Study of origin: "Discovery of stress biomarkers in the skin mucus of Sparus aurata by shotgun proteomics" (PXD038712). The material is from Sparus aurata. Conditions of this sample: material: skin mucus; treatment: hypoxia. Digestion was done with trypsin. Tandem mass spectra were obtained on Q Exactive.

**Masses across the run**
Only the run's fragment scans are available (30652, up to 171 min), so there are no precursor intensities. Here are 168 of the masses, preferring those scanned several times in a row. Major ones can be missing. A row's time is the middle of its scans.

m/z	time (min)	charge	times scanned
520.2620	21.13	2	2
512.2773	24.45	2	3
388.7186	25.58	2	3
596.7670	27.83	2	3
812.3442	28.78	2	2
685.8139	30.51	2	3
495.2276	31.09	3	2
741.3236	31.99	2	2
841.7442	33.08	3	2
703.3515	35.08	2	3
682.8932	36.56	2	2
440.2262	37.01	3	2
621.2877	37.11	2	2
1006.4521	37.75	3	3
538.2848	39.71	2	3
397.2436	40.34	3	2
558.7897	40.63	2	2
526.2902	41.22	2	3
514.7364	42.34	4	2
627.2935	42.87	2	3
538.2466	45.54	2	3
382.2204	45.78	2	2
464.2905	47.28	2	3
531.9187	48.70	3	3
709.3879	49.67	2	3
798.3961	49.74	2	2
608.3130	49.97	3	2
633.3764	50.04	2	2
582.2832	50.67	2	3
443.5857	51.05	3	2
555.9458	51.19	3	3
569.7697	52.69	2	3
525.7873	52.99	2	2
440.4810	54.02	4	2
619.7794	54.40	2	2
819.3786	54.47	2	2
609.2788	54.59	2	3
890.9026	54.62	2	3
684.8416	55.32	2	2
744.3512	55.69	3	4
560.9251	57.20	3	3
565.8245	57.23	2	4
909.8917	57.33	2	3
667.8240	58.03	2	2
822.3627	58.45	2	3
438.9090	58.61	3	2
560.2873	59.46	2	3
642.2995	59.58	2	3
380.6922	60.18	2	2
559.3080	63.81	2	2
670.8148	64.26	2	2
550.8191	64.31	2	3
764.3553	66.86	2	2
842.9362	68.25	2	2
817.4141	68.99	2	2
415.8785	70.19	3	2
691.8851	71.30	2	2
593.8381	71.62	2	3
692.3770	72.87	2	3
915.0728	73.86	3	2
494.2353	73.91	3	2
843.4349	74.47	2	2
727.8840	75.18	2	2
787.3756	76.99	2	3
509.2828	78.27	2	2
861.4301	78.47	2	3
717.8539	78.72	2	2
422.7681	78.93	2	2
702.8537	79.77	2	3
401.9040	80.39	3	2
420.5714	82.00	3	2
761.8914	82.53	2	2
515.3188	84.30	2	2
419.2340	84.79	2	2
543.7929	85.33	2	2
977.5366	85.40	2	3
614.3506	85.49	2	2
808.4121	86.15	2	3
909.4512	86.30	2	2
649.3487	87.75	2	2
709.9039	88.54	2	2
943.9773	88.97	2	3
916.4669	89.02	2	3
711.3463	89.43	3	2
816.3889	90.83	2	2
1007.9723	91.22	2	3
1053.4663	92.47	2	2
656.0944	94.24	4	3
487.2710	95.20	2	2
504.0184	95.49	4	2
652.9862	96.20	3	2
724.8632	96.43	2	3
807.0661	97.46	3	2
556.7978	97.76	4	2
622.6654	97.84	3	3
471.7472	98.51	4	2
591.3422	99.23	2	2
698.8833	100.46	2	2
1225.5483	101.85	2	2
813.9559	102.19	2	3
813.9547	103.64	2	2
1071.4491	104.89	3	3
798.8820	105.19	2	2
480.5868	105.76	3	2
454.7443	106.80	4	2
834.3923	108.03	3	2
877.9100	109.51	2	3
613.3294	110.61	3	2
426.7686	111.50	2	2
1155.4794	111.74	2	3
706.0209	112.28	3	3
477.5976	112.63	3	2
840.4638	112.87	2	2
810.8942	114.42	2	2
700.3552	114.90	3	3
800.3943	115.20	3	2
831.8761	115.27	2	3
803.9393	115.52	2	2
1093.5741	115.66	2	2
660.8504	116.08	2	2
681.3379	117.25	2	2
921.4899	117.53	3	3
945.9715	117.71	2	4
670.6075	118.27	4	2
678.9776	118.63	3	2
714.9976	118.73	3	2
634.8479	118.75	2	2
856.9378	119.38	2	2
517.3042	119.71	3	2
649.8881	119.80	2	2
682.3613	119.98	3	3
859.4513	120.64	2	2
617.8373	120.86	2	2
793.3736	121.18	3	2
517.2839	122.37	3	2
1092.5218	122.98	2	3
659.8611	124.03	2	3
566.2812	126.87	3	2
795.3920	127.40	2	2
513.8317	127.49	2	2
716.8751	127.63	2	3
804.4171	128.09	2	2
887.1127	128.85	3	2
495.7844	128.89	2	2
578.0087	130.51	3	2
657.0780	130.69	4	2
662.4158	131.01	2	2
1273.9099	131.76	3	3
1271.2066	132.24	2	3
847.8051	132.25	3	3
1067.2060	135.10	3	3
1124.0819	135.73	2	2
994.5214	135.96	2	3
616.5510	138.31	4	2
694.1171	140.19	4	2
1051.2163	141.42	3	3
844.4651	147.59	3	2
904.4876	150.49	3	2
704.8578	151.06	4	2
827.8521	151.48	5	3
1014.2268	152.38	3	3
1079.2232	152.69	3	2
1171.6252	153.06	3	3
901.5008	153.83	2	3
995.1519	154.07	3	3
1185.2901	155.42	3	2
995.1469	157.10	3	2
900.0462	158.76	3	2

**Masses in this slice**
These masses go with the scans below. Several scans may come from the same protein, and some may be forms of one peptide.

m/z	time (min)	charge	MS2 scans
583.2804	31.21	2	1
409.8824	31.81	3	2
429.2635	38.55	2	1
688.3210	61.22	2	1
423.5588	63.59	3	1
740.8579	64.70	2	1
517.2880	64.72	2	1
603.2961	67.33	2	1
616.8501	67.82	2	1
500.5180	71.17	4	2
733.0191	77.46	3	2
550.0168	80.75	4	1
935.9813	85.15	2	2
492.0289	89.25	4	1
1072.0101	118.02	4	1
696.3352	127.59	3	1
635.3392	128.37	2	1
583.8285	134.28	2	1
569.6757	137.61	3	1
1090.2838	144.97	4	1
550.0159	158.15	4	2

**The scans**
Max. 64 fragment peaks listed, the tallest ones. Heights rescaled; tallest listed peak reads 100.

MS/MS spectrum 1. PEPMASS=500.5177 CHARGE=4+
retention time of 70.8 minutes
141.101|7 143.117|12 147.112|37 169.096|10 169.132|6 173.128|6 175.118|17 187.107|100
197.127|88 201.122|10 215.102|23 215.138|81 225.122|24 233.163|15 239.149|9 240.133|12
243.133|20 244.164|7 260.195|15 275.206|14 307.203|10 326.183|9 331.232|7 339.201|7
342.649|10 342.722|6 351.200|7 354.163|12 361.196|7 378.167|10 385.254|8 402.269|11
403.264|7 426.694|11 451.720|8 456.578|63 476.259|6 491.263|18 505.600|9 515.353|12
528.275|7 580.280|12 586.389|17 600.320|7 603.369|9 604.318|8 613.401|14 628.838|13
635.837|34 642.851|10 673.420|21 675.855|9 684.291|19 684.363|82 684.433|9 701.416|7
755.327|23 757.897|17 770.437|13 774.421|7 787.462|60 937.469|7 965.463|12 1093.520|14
Likeliest peptide: EIEIFPAERDDAPIQKK
Confidence in the match: 0.99
Not ruled out: none found
Source protein: Inositol-1-monophosphatase (LOC115570187, A0A671WGG2)
Explained peaks: 147.112 = y1 | 215.138 = a2 | 225.122 = b2-H2O | 243.133 = b2 | 275.206 = y2 | 307.203 = y5^2+ | 339.201 = PIQ internal | 342.722 = y6^2+ | 354.163 = b3-H2O | 385.254 = y3-H2O | 403.264 = y3 | 456.578 = y12^3+ | 505.600 = y13^3+ | 600.320 = y10^2+ | 613.401 = y5 | 635.837 = y11^2+ | 675.855 = y12-NH3^2+ | 684.291 = PAERDD internal | 684.363 = y12^2+ | 684.433 = y6 | 757.897 = y13^2+

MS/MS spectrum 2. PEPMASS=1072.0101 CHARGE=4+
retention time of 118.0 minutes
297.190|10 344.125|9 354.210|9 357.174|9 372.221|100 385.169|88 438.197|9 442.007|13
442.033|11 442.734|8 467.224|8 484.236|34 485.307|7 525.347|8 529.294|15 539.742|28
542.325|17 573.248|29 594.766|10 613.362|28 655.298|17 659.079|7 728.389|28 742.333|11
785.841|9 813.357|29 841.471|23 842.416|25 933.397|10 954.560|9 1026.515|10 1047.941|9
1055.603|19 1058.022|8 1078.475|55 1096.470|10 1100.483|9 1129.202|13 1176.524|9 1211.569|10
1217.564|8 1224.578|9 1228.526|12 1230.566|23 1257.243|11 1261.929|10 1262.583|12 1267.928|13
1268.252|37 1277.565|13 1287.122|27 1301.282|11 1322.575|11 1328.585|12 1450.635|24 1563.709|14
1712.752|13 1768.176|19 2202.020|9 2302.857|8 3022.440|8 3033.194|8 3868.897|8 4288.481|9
Likeliest peptide: (+42.01)-AAAEVNGSSAPAKEEEEPMDVTTTHTENYQTLIDAGLPQK
Confidence in the match: 0.90
Not ruled out: none found
Source protein: Heterogeneous nuclear ribonucleoprotein R (HNRNPR, A0A671XCU2)
Explained peaks: 297.190 = PAK internal | 344.125 = PMD internal | 354.210 = y3-H2O | 357.174 = a4 | 372.221 = y3 | 385.169 = b4 | 484.236 = b5 | 485.307 = y4 | 542.325 = y5 | 613.362 = y6 | 655.298 = b7 | 728.389 = y7 | 742.333 = b8 | 841.471 = y8 | 954.560 = y9 | 1055.603 = y10 | 1129.202 = y30^3+ | 1267.928 = y35^3+ | 1268.252 = y35^3+ isotope | 1287.122 = y23^2+ | 1712.752 = b17

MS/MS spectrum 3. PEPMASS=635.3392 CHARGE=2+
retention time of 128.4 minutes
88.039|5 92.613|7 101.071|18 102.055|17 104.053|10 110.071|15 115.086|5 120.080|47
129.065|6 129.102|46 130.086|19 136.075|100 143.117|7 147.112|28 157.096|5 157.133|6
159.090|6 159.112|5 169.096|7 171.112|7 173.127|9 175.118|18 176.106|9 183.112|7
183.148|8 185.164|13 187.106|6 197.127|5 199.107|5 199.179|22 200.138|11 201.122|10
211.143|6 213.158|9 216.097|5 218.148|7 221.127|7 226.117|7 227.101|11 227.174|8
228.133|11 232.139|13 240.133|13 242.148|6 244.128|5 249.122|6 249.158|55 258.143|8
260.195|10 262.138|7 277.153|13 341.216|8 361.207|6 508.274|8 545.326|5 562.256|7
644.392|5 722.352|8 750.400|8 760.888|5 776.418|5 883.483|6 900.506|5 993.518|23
Likeliest peptide: YLGSVLEFVDK
Confidence in the match: 0.99
Not ruled out: none found
Source protein: Clustered mitochondria protein homolog (CLUH, A0A671XM97)
Explained peaks: 88.039 = Imm-D | 102.055 = Imm-E | 120.080 = Imm-F | 129.102 = y1-H2O | 130.086 = y1-NH3 | 136.075 = Imm-Y | 143.117 = LG-CO internal | 147.112 = y1 | 171.112 = LG internal | 185.164 = VL-CO internal | 213.158 = VL internal | 244.128 = y2-H2O | 249.158 = a2 | 262.138 = y2 | 277.153 = b2 | 361.207 = y3 | 508.274 = y4 | 750.400 = y6 | 993.518 = y9
Likely interfering peptide: VSAIQQVLGDLK (2+), giving 187.106 = b2 | 258.143 = b3 | 260.195 = y2 | 545.326 = y5 | 644.392 = y6 | 900.506 = y8

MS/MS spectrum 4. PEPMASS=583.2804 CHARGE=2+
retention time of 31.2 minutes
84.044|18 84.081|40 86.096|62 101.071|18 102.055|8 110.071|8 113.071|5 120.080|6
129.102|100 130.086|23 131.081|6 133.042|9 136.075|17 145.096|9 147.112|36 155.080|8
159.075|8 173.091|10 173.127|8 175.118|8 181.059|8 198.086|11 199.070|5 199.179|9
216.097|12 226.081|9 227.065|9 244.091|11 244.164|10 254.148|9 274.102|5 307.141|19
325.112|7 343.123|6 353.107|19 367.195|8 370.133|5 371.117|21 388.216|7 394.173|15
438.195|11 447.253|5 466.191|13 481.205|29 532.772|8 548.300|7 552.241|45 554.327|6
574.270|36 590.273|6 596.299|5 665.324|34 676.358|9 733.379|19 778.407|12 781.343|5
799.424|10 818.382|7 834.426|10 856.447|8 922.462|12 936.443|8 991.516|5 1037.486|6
Likeliest peptide: QDGSLLASSC(+57.02)K
Confidence in the match: 0.99
Not ruled out: none found
Source protein: Coronin (CORO7, A0A671Y994)
Explained peaks: 84.044 = Imm-Q-NH3 | 84.081 = Imm-K-NH3 | 86.096 = Imm-L/I | 101.071 = a1 | 129.102 = y1-H2O | 130.086 = y1-NH3 | 131.081 = AS-CO internal | 133.042 = Imm-C(cam) | 147.112 = y1 | 159.075 = AS internal | 216.097 = a2 | 226.081 = b2-H2O | 227.065 = b2-NH3 | 244.091 = b2 | 307.141 = y2 | 370.133 = b4-H2O | 371.117 = b4-NH3 | 394.173 = y3 | 481.205 = y4 | 552.241 = y5 | 574.270 = prec-H2O^2+ | 596.299 = b6-H2O | 665.324 = y6 | 778.407 = y7 | 922.462 = y9 | 1037.486 = y10

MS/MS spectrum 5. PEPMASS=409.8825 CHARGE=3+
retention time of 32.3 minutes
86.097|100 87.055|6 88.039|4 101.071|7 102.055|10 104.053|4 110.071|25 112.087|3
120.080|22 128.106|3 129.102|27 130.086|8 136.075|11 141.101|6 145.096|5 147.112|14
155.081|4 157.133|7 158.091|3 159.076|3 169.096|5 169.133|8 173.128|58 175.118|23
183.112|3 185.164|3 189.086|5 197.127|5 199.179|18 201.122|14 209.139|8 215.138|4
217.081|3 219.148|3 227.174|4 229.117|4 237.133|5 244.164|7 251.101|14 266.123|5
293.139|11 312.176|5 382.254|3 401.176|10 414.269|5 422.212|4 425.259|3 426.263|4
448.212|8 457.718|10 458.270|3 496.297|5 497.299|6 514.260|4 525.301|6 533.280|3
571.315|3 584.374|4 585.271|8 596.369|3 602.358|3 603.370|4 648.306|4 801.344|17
Likeliest peptide: SIIISEHGTDR
Confidence in the match: 0.99
Not ruled out: none found
Source protein: Inositol-1-monophosphatase (LOC115570187, A0A671WGG2)
Explained peaks: 86.097 = Imm-L/I | 88.039 = Imm-D | 102.055 = Imm-E | 110.071 = Imm-H | 112.087 = Imm-R-NH3 | 158.091 = y1-NH3 | 159.076 = GT internal | 173.128 = a2 | 175.118 = y1 | 183.112 = b2-H2O | 189.086 = SE-CO internal | 199.179 = II-CO internal | 201.122 = b2 | 217.081 = SE internal | 227.174 = II internal | 293.139 = y5^2+ | 401.176 = y7^2+ | 448.212 = y4 | 457.718 = y8^2+ | 514.260 = y9^2+ | 585.271 = y5 | 801.344 = y7

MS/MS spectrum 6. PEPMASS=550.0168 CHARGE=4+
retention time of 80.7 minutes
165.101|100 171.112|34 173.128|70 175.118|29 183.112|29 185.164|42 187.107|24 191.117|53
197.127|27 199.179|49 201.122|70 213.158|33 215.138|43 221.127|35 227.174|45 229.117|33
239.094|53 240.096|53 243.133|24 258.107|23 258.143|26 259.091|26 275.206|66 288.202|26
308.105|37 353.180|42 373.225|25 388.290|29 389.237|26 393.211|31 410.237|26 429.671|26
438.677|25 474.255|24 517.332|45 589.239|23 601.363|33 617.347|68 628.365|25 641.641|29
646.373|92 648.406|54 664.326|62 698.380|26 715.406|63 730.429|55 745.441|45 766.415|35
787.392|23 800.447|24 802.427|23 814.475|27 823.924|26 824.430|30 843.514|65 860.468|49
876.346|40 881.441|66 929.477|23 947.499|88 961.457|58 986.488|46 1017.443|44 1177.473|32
Likeliest peptide: GAFC(+57.02)DDDRITVSDVEEIKK
Confidence in the match: 0.99
Not ruled out: none found
Source protein: Inositol-1-monophosphatase (LOC115570187, A0A671WGG2)
Explained peaks: 275.206 = y2 | 373.225 = y6^2+ | 388.290 = y3 | 474.255 = y8^2+ | 517.332 = y4 | 628.365 = y5-H2O | 646.373 = y5 | 745.441 = y6 | 766.415 = y13^2+ | 823.924 = y14^2+ | 824.430 = y14^2+ isotope | 860.468 = y7 | 881.441 = y15^2+ | 947.499 = y8 | 961.457 = y16^2+

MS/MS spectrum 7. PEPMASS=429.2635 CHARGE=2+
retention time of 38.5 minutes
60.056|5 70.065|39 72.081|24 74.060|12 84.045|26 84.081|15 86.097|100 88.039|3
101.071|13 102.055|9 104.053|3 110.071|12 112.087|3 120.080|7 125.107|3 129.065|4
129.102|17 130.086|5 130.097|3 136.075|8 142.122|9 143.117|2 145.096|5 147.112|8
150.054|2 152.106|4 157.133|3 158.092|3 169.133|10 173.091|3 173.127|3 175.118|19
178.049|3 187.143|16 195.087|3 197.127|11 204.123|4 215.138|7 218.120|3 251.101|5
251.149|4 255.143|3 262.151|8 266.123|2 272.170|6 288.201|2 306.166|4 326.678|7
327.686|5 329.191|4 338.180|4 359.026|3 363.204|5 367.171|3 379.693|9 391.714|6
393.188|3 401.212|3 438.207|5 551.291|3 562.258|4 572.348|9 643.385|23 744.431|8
Likeliest peptide: LTAGQVLR
Confidence in the match: 0.99
Not ruled out: none found
Source protein: Ribosomal protein S6 kinase (RPS6KA3, A0A671X2C1)
Explained peaks: 72.081 = Imm-V | 74.060 = Imm-T | 84.045 = Imm-Q-NH3 | 86.097 = Imm-L/I | 101.071 = Imm-Q | 112.087 = Imm-R-NH3 | 158.092 = y1-NH3 | 175.118 = y1 | 187.143 = a2 | 197.127 = b2-H2O | 215.138 = b2 | 288.201 = y2 | 572.348 = y5 | 643.385 = y6 | 744.431 = y7

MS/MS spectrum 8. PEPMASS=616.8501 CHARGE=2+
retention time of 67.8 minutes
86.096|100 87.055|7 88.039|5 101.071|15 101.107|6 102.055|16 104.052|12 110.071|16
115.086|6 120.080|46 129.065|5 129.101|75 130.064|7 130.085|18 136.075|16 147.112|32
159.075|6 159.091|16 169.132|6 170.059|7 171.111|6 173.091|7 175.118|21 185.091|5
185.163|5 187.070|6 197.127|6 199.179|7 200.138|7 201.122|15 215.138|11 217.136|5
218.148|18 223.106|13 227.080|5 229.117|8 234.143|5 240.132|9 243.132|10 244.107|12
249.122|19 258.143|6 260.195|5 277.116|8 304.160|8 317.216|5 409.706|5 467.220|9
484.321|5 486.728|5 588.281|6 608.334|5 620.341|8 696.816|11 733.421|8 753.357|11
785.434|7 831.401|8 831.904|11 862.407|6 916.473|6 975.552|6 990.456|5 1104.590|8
Likeliest peptide: KEELLTAMVAK
Confidence in the match: 0.99
Not ruled out: none found
Source protein: Coronin (CORO7, A0A671Y994)
Explained peaks: 86.096 = Imm-L/I | 101.107 = a1 | 102.055 = Imm-E | 104.052 = Imm-M | 129.101 = y1-H2O | 130.085 = y1-NH3 | 147.112 = y1 | 200.138 = y2-H2O | 201.122 = y2-NH3 | 218.148 = y2 | 240.132 = b2-H2O | 258.143 = b2 | 317.216 = y3 | 608.334 = prec-NH3^2+ | 620.341 = y6 | 733.421 = y7 | 785.434 = b7 | 916.473 = b8 | 975.552 = y9 | 1104.590 = y10

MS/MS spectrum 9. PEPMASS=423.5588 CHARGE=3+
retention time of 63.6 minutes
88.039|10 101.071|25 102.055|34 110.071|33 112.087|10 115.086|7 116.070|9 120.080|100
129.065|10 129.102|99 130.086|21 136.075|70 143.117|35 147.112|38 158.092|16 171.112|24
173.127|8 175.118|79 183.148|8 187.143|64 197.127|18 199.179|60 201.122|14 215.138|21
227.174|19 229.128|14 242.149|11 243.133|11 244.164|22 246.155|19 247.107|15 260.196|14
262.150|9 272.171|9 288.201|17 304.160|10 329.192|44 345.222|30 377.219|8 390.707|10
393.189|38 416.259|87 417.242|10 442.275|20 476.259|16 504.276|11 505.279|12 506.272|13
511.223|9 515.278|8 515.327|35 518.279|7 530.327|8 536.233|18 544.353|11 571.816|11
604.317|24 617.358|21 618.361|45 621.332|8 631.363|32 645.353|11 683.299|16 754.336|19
Likeliest peptide: KEYDFAVAVAR
Confidence in the match: 0.99
Not ruled out: none found
Source protein: Inositol-1-monophosphatase (LOC115570187, A0A671WGG2)
Explained peaks: 88.039 = Imm-D | 102.055 = Imm-E | 112.087 = Imm-R-NH3 | 120.080 = Imm-F | 136.075 = Imm-Y | 158.092 = y1-NH3 | 175.118 = y1 | 229.128 = y2-NH3 | 242.149 = AVA internal | 246.155 = y2 | 345.222 = y3 | 416.259 = y4 | 515.327 = y5 | 536.233 = b4 | 683.299 = b5 | 754.336 = b6

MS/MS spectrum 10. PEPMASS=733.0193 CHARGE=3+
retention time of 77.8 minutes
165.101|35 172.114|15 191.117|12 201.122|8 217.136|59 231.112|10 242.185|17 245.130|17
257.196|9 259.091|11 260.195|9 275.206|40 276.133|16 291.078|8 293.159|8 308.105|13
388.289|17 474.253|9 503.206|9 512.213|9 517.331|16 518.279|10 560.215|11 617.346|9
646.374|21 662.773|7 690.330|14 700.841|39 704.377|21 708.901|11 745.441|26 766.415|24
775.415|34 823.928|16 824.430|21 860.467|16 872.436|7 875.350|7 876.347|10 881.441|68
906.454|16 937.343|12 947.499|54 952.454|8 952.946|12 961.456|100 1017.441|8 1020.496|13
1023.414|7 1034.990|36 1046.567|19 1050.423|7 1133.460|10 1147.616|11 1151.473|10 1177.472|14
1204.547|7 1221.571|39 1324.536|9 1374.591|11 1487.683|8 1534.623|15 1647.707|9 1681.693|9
Same neutral mass as scan 6, at another charge, but 3 min earlier. Recurring here: that scan's y6, y7, y8, y8^2+, y13^2+, y14^2+, y15^2+ and y16^2+.
Likeliest peptide: GAFC(+57.02)DDDRITVSDVEEIKK
Confidence in the match: 0.99
Not ruled out: none found
Source protein: Inositol-1-monophosphatase (LOC115570187, A0A671WGG2)
Explained peaks: 201.122 = TV internal | 242.185 = IK internal | 257.196 = y2-H2O | 259.091 = EE internal | 275.206 = y2 | 276.133 = b3 | 308.105 = FC(+57.02) internal | 388.289 = y3 | 474.253 = y8^2+ | 517.331 = y4 | 646.374 = y5 | 690.330 = y17^3+ | 708.901 = y12^2+ | 745.441 = y6 | 766.415 = y13^2+ | 823.928 = y14^2+ | 824.430 = y14^2+ isotope | 860.467 = y7 | 872.436 = y15-H2O^2+ | 881.441 = y15^2+ | 937.343 = b8 | 947.499 = y8 | 952.454 = y16-H2O^2+ | 952.946 = y16-NH3^2+ | 961.456 = y16^2+ | 1034.990 = y17^2+ | 1046.567 = y9 | 1050.423 = b9 | 1133.460 = b10-H2O | 1147.616 = y10 | 1151.473 = b10

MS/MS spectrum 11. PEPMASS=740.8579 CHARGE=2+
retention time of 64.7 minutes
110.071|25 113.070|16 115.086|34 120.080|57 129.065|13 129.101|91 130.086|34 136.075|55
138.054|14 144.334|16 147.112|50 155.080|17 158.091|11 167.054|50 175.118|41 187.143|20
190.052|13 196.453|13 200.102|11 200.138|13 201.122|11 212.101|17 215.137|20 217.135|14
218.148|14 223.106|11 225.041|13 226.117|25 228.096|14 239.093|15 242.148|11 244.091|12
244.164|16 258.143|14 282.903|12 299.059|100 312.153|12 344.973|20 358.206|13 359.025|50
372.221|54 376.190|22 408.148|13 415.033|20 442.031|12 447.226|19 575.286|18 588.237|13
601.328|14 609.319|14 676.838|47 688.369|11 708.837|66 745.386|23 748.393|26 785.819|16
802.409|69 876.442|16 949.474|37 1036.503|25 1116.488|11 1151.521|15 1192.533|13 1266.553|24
Likeliest peptide: LTDDSFGGLQASGGR
Confidence in the match: 0.99
Not ruled out: none found
Source protein: Nucleoporin 205 (NUP205, A0A671U7X7)
Explained peaks: 120.080 = Imm-F | 158.091 = y1-NH3 | 175.118 = y1 | 187.143 = a2 | 215.137 = b2 | 312.153 = b3-H2O | 376.190 = y4 | 447.226 = y5 | 575.286 = y6 | 688.369 = y7 | 745.386 = y8 | 802.409 = y9 | 949.474 = y10 | 1036.503 = y11 | 1151.521 = y12 | 1192.533 = b12 | 1266.553 = y13

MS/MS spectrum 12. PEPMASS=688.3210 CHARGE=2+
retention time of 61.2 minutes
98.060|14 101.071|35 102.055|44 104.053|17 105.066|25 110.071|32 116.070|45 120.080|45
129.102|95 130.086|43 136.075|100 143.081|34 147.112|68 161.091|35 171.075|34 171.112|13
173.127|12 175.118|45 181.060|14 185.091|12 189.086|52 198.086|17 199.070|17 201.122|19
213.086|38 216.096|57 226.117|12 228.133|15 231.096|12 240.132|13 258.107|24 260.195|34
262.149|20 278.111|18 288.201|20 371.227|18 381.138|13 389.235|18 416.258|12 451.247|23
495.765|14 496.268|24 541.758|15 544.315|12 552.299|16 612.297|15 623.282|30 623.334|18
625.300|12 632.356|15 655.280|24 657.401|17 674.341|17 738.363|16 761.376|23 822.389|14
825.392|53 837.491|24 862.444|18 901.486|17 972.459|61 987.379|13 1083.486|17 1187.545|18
Likeliest peptide: STSQFSDAYEIK
Confidence in the match: 0.99
Not ruled out: none found
Source protein: Ribosomal protein S6 kinase (RPS6KA3, A0A671X2C1)
Explained peaks: 101.071 = Imm-Q | 102.055 = Imm-E | 120.080 = Imm-F | 129.102 = y1-H2O | 130.086 = y1-NH3 | 136.075 = Imm-Y | 147.112 = y1 | 161.091 = a2 | 171.075 = b2-H2O | 189.086 = b2 | 258.107 = b3-H2O | 260.195 = y2 | 371.227 = y3-H2O | 389.235 = y3 | 541.758 = y9-H2O^2+ | 552.299 = y4 | 623.334 = y5 | 738.363 = y6 | 825.392 = y7 | 972.459 = y8 | 1083.486 = y9-NH3 | 1187.545 = y10

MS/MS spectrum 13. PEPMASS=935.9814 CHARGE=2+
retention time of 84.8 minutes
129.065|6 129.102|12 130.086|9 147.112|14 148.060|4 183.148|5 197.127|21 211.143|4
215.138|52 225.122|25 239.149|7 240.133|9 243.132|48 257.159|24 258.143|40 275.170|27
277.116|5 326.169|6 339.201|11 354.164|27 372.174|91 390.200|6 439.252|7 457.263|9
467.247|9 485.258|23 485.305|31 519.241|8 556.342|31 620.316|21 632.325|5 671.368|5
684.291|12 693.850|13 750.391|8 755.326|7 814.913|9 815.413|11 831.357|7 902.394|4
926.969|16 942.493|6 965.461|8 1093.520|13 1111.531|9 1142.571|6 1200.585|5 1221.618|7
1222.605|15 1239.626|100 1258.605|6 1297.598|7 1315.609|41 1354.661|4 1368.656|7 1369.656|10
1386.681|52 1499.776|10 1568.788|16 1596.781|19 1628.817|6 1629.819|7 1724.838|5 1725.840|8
Against scan 1, the neutral mass is about 128.09 Da lighter. The peaks in common include scan 1's b2 and y1. Shifted by that mass, divided by the ion's charge: that scan's y3 to 275.170 (y2 here), y5 to 485.305 (y4 here), y6 to 556.342 (y5 here), y12^2+ to 620.316 (y11^2+ here), y13^2+ to 693.850 (y12^2+ here).
Likeliest peptide: EIEIFPAERDDAPIQK
Confidence in the match: 0.99
Not ruled out: none found
Source protein: Inositol-1-monophosphatase (LOC115570187, A0A671WGG2)
Explained peaks: 129.102 = y1-H2O | 130.086 = y1-NH3 | 147.112 = y1 | 183.148 = PI-CO internal | 211.143 = PI internal | 215.138 = a2 | 225.122 = b2-H2O | 243.132 = b2 | 257.159 = y2-H2O | 258.143 = y2-NH3 | 275.170 = y2 | 339.201 = PIQ internal | 354.164 = b3-H2O | 372.174 = b3 | 390.200 = EIF internal | 457.263 = a4 | 467.247 = b4-H2O | 485.258 = b4 | 485.305 = y4 | 556.342 = y5 | 620.316 = y11^2+ | 632.325 = b5 | 671.368 = y6 | 684.291 = PAERDD internal | 693.850 = y12^2+ | 750.391 = y13^2+ | 814.913 = y14^2+ | 815.413 = y14^2+ isotope | 926.969 = prec-H2O^2+ | 942.493 = y8 | 1142.571 = y10 | 1200.585 = b10 | 1221.618 = y11-H2O | 1222.605 = y11-NH3 | 1239.626 = y11 | 1297.598 = b11-H2O | 1315.609 = b11 | 1369.656 = y12-NH3 | 1386.681 = y12 | 1499.776 = y13 | 1568.788 = a14 | 1596.781 = b14 | 1628.817 = y14 | 1629.819 = y14 isotope | 1724.838 = b15 | 1725.840 = b15 isotope

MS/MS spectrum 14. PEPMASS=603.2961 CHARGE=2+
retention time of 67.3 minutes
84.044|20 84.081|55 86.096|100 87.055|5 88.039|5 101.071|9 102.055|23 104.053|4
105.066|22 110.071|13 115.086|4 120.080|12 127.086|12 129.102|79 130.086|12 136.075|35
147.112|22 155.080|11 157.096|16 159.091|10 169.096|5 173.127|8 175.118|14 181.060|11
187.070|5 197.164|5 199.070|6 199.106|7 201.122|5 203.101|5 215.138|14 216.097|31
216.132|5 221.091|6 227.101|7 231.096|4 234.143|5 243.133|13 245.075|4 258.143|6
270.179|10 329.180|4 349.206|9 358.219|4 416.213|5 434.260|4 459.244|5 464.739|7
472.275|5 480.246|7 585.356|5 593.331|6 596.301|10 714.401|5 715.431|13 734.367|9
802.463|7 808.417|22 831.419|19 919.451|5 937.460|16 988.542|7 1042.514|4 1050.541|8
Likeliest peptide: YGGPPPEDVFK
Confidence in the match: 0.99
Not ruled out: none found
Source protein: Heterogeneous nuclear ribonucleoprotein R (HNRNPR, A0A671XCU2)
Explained peaks: 84.044 = Imm-E-H2O | 84.081 = Imm-K-NH3 | 88.039 = Imm-D | 102.055 = Imm-E | 120.080 = Imm-F | 129.102 = y1-H2O | 130.086 = y1-NH3 | 136.075 = Imm-Y | 147.112 = y1 | 221.091 = b2 | 416.213 = y7^2+ | 464.739 = y8^2+ | 734.367 = y6 | 831.419 = y7 | 1042.514 = y10

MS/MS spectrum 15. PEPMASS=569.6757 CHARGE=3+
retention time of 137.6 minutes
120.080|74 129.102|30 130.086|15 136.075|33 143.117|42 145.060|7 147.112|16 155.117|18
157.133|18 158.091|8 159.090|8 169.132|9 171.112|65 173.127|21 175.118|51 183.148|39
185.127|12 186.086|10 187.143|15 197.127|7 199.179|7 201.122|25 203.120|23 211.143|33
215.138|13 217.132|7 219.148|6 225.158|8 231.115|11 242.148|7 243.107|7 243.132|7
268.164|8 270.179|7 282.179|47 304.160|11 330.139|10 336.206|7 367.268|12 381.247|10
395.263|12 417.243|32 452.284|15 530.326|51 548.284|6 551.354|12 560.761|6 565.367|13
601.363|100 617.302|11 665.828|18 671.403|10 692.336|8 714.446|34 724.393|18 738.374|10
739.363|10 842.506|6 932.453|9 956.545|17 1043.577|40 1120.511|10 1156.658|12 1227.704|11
Likeliest peptide: VAVPLAISGGQIAILER
Confidence in the match: 0.99
Not ruled out: none found
Source protein: Coronin (CORO7, A0A671Y994)
Explained peaks: 143.117 = a2 | 145.060 = SG internal | 157.133 = LA-CO internal | 158.091 = y1-NH3 | 169.132 = VP-CO internal | 171.112 = b2 | 173.127 = IS-CO internal | 175.118 = y1 | 183.148 = PL-CO internal | 185.127 = LA internal | 186.086 = GQ internal | 197.127 = VP internal | 201.122 = IS internal | 211.143 = PL internal | 215.138 = LE-CO internal | 242.148 = QI internal | 243.107 = GGQ internal | 243.132 = LE internal | 268.164 = AVP internal | 270.179 = b3 | 282.179 = PLA internal | 304.160 = y2 | 330.139 = SGGQ internal | 381.247 = AVPL internal | 395.263 = PLAI internal | 417.243 = y3 | 530.326 = y4 | 551.354 = b6 | 601.363 = y5 | 714.446 = y6 | 842.506 = y7 | 956.545 = y9 | 1043.577 = y10 | 1156.658 = y11 | 1227.704 = y12

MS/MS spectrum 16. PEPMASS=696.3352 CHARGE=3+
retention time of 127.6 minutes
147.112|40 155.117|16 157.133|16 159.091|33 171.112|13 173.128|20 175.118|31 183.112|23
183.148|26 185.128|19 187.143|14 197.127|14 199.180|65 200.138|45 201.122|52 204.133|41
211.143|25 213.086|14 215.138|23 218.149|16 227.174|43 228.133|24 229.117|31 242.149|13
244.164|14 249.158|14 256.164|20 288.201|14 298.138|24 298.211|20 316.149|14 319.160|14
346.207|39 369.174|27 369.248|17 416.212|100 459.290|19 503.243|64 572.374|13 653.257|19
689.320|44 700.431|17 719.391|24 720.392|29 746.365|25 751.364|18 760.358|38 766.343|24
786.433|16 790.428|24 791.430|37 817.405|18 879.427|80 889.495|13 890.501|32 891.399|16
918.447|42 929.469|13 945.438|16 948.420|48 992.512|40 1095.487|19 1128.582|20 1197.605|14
Likeliest peptide: ILSGHQDQIFGMAWSPDGK
Confidence in the match: 0.90
Not ruled out: none found
Source protein: Coronin (CORO7, A0A671Y994)
Explained peaks: 147.112 = y1 | 159.091 = Imm-W | 173.128 = LS-CO internal | 183.112 = LS-H2O internal | 199.180 = a2 | 201.122 = LS internal | 204.133 = y2 | 213.086 = PD internal | 227.174 = b2 | 242.149 = QI internal | 319.160 = y3 | 416.212 = y4 | 503.243 = y5 | 689.320 = y6 | 751.364 = b7 | 760.358 = y7 | 879.427 = b8 | 891.399 = y8 | 948.420 = y9 | 992.512 = b9 | 1095.487 = y10
Likely interfering peptide: YLTSQSAPLPLTAAEEELR (3+), giving 175.118 = y1 | 288.201 = y2 | 746.365 = y6 | 817.405 = y7 | 918.447 = y8 | 1128.582 = y10

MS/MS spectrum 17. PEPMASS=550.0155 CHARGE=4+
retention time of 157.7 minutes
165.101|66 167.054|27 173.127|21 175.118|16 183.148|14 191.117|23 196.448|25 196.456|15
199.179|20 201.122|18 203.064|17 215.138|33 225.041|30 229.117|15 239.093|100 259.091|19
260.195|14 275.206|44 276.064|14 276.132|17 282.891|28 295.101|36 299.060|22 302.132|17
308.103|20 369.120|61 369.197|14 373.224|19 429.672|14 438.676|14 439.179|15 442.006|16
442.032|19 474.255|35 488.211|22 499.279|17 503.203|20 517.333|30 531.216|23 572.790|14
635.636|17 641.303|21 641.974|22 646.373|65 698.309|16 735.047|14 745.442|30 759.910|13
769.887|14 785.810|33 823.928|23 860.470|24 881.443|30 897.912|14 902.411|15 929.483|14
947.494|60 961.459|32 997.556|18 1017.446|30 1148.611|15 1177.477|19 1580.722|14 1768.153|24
The same neutral mass as scan 10, at another charge, but 80 min later. Shared peaks include that scan's y5, y6, y7, y8, y8^2+, y14^2+, y15^2+ and y16^2+.
Likeliest peptide: GAFC(+57.02)DDDRITVSDVEEIKK
Confidence in the match: 0.99
Not ruled out: none found
Source protein: Inositol-1-monophosphatase (LOC115570187, A0A671WGG2)
Explained peaks: 275.206 = y2 | 276.132 = b3 | 302.132 = VSD internal | 373.224 = y6^2+ | 474.255 = y8^2+ | 517.333 = y4 | 641.303 = y16^3+ | 646.373 = y5 | 745.442 = y6 | 823.928 = y14^2+ | 860.470 = y7 | 881.443 = y15^2+ | 929.483 = y8-H2O | 947.494 = y8 | 961.459 = y16^2+ | 1017.446 = b18-NH3^2+

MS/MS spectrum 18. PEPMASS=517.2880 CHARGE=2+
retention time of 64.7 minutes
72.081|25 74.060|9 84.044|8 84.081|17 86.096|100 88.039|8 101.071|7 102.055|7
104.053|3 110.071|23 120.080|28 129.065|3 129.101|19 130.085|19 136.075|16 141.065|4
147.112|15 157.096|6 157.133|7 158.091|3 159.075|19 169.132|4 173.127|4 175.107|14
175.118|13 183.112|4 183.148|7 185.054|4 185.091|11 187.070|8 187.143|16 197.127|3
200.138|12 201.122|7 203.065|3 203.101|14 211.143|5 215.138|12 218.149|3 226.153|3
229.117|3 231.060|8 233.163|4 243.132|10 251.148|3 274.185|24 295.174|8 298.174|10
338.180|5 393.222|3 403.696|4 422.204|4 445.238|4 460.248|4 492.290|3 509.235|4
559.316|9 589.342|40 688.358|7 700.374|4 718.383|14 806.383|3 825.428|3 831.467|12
Likeliest peptide: TTIEPVAFR
Confidence in the match: 0.99
Not ruled out: none found
Source protein: Coronin (CORO7, A0A671Y994)
Explained peaks: 72.081 = Imm-V | 74.060 = a1 | 84.044 = Imm-E-H2O | 86.096 = Imm-L/I | 102.055 = Imm-E | 120.080 = Imm-F | 158.091 = y1-NH3 | 169.132 = PV-CO internal | 175.107 = a2 | 175.118 = y1 | 185.091 = b2-H2O | 187.143 = TI-CO internal | 197.127 = PV internal | 203.101 = b2 | 215.138 = TI internal | 243.132 = IE internal | 295.174 = y5^2+ | 298.174 = b3-H2O | 393.222 = y3 | 492.290 = y4 | 589.342 = y5 | 700.374 = y6-H2O | 718.383 = y6 | 831.467 = y7

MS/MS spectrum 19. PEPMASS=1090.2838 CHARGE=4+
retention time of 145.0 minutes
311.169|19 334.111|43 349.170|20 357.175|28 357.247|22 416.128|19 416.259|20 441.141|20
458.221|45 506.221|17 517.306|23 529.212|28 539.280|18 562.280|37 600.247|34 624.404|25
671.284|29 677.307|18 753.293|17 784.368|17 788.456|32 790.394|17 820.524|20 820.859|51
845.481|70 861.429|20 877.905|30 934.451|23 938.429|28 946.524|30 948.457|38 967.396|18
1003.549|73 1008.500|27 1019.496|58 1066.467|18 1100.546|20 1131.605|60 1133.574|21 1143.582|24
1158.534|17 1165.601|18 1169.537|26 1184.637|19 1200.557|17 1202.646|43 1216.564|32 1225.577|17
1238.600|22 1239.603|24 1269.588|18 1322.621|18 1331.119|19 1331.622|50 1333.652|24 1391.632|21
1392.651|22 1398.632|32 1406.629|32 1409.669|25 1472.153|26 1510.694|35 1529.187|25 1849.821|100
Likeliest peptide: no reliable match

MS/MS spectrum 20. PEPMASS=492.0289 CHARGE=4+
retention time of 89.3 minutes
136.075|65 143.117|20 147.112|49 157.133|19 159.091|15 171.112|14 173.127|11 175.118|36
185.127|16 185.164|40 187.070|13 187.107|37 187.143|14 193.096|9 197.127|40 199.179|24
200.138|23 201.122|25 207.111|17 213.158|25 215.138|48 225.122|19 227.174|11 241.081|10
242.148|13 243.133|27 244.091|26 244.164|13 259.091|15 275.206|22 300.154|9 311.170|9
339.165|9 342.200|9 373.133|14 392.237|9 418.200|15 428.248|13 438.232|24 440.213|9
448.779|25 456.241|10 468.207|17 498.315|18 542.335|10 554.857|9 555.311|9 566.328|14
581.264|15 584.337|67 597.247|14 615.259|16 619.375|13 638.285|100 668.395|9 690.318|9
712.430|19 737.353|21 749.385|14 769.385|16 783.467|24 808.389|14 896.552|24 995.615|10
Likeliest peptide: ELGGEEIEIVLAKPPDKK
Confidence in the match: 0.99
Not ruled out: none found
Source protein: Heterogeneous nuclear ribonucleoprotein R (HNRNPR, A0A671XCU2)
Explained peaks: 147.112 = y1 | 187.107 = y3-NH3^2+ | 215.138 = a2 | 225.122 = b2-H2O | 243.133 = b2 | 244.091 = GGE internal | 275.206 = y2 | 300.154 = b3 | 339.165 = b4-H2O | 342.200 = EIV internal | 373.133 = GGEE internal | 392.237 = y7^2+ | 438.232 = KPPD internal | 448.779 = y8^2+ | 468.207 = b5-H2O | 498.315 = y9^2+ | 554.857 = y10^2+ | 566.328 = y5-H2O | 584.337 = y5 | 597.247 = b6-H2O | 615.259 = b6 | 619.375 = y11^2+ | 712.430 = y6 | 783.467 = y7 | 896.552 = y8 | 995.615 = y9
Likely interfering peptide: LLVAEAAAVGYQDR (3+), giving 175.118 = y1 | 227.174 = b2 | 418.200 = y3 | 581.264 = y4 | 638.285 = y5 | 668.395 = b7 | 737.353 = y6 | 808.389 = y7

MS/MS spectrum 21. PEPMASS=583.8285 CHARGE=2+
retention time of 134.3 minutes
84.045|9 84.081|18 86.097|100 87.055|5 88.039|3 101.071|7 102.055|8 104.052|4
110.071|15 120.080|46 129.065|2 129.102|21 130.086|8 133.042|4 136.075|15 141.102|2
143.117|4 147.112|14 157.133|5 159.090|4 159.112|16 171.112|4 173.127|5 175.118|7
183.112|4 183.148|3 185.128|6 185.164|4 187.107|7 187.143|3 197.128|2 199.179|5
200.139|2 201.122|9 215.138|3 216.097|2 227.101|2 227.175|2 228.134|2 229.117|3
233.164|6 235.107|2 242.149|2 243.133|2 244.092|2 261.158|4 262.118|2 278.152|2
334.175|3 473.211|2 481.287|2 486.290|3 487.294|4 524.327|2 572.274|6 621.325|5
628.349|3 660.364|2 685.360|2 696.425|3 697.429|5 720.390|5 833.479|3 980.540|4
Likeliest peptide: SVFLVTELMK
Confidence in the match: 0.99
Not ruled out: none found
Source protein: Ribosomal protein S6 kinase (RPS6KA3, A0A671X2C1)
Explained peaks: 84.045 = Imm-E-H2O | 84.081 = Imm-K-NH3 | 86.097 = Imm-L/I | 102.055 = Imm-E | 104.052 = Imm-M | 120.080 = Imm-F | 129.102 = y1-H2O | 130.086 = y1-NH3 | 147.112 = y1 | 159.112 = a2 | 173.127 = VT-CO internal | 183.112 = VT-H2O internal | 187.107 = b2 | 201.122 = VT internal | 215.138 = EL-CO internal | 233.164 = FL-CO internal | 243.133 = EL internal | 261.158 = FL internal | 278.152 = y2 | 334.175 = b3 | 621.325 = y5 | 720.390 = y6 | 833.479 = y7 | 980.540 = y8

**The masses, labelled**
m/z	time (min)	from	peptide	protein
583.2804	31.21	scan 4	QDGSLLASSC(+57.02)K	CORO7
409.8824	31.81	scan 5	SIIISEHGTDR	Inositol-1-monophosphatase (A0A671WGG2)
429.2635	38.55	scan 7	LTAGQVLR	RPS6KA3
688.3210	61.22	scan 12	STSQFSDAYEIK	RPS6KA3
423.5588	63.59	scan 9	KEYDFAVAVAR	Inositol-1-monophosphatase (A0A671WGG2)
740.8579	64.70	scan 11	LTDDSFGGLQASGGR	NUP205
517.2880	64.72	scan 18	TTIEPVAFR	CORO7
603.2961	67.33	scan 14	YGGPPPEDVFK	HNRNPR
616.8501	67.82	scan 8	KEELLTAMVAK	CORO7
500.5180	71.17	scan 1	EIEIFPAERDDAPIQKK	Inositol-1-monophosphatase (A0A671WGG2)
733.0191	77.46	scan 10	GAFC(+57.02)DDDRITVSDVEEIKK	Inositol-1-monophosphatase (A0A671WGG2)
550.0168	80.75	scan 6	GAFC(+57.02)DDDRITVSDVEEIKK	Inositol-1-monophosphatase (A0A671WGG2)
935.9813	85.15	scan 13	EIEIFPAERDDAPIQK	Inositol-1-monophosphatase (A0A671WGG2)
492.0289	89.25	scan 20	ELGGEEIEIVLAKPPDKK	HNRNPR
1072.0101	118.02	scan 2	(+42.01)-AAAEVNGSSAPAKEEEEPMDVTTTHTENYQTLIDAGLPQK	HNRNPR
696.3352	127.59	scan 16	ILSGHQDQIFGMAWSPDGK	CORO7
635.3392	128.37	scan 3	YLGSVLEFVDK	CLUH
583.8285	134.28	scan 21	SVFLVTELMK	RPS6KA3
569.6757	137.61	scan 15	VAVPLAISGGQIAILER	CORO7
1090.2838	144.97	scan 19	unlabelled	-
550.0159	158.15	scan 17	GAFC(+57.02)DDDRITVSDVEEIKK	Inositol-1-monophosphatase (A0A671WGG2)

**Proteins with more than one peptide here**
- Scans 1, 5, 6, 9, 10, 13 and 17: 5 peptides of Inositol-1-monophosphatase (LOC115570187, A0A671WGG2). These scans cover residues 8-18, 141-170 and 268-284 of its 284 residues.
- Scans 2, 14 and 20: 3 peptides of Heterogeneous nuclear ribonucleoprotein R (HNRNPR, A0A671XCU2). These scans cover residues 10-49, 155-165 and 406-423 of its 620 residues.
- Scans 4, 8, 15, 16 and 18: 5 peptides of Coronin (CORO7, A0A671Y994). These scans cover residues 181-191, 515-531, 636-654, 810-818 and 897-907 of its 930 residues.
- Scans 7, 12 and 21: 3 peptides of Ribosomal protein S6 kinase (RPS6KA3, A0A671X2C1). These scans cover residues 413-424, 487-496 and 667-674 of its 739 residues.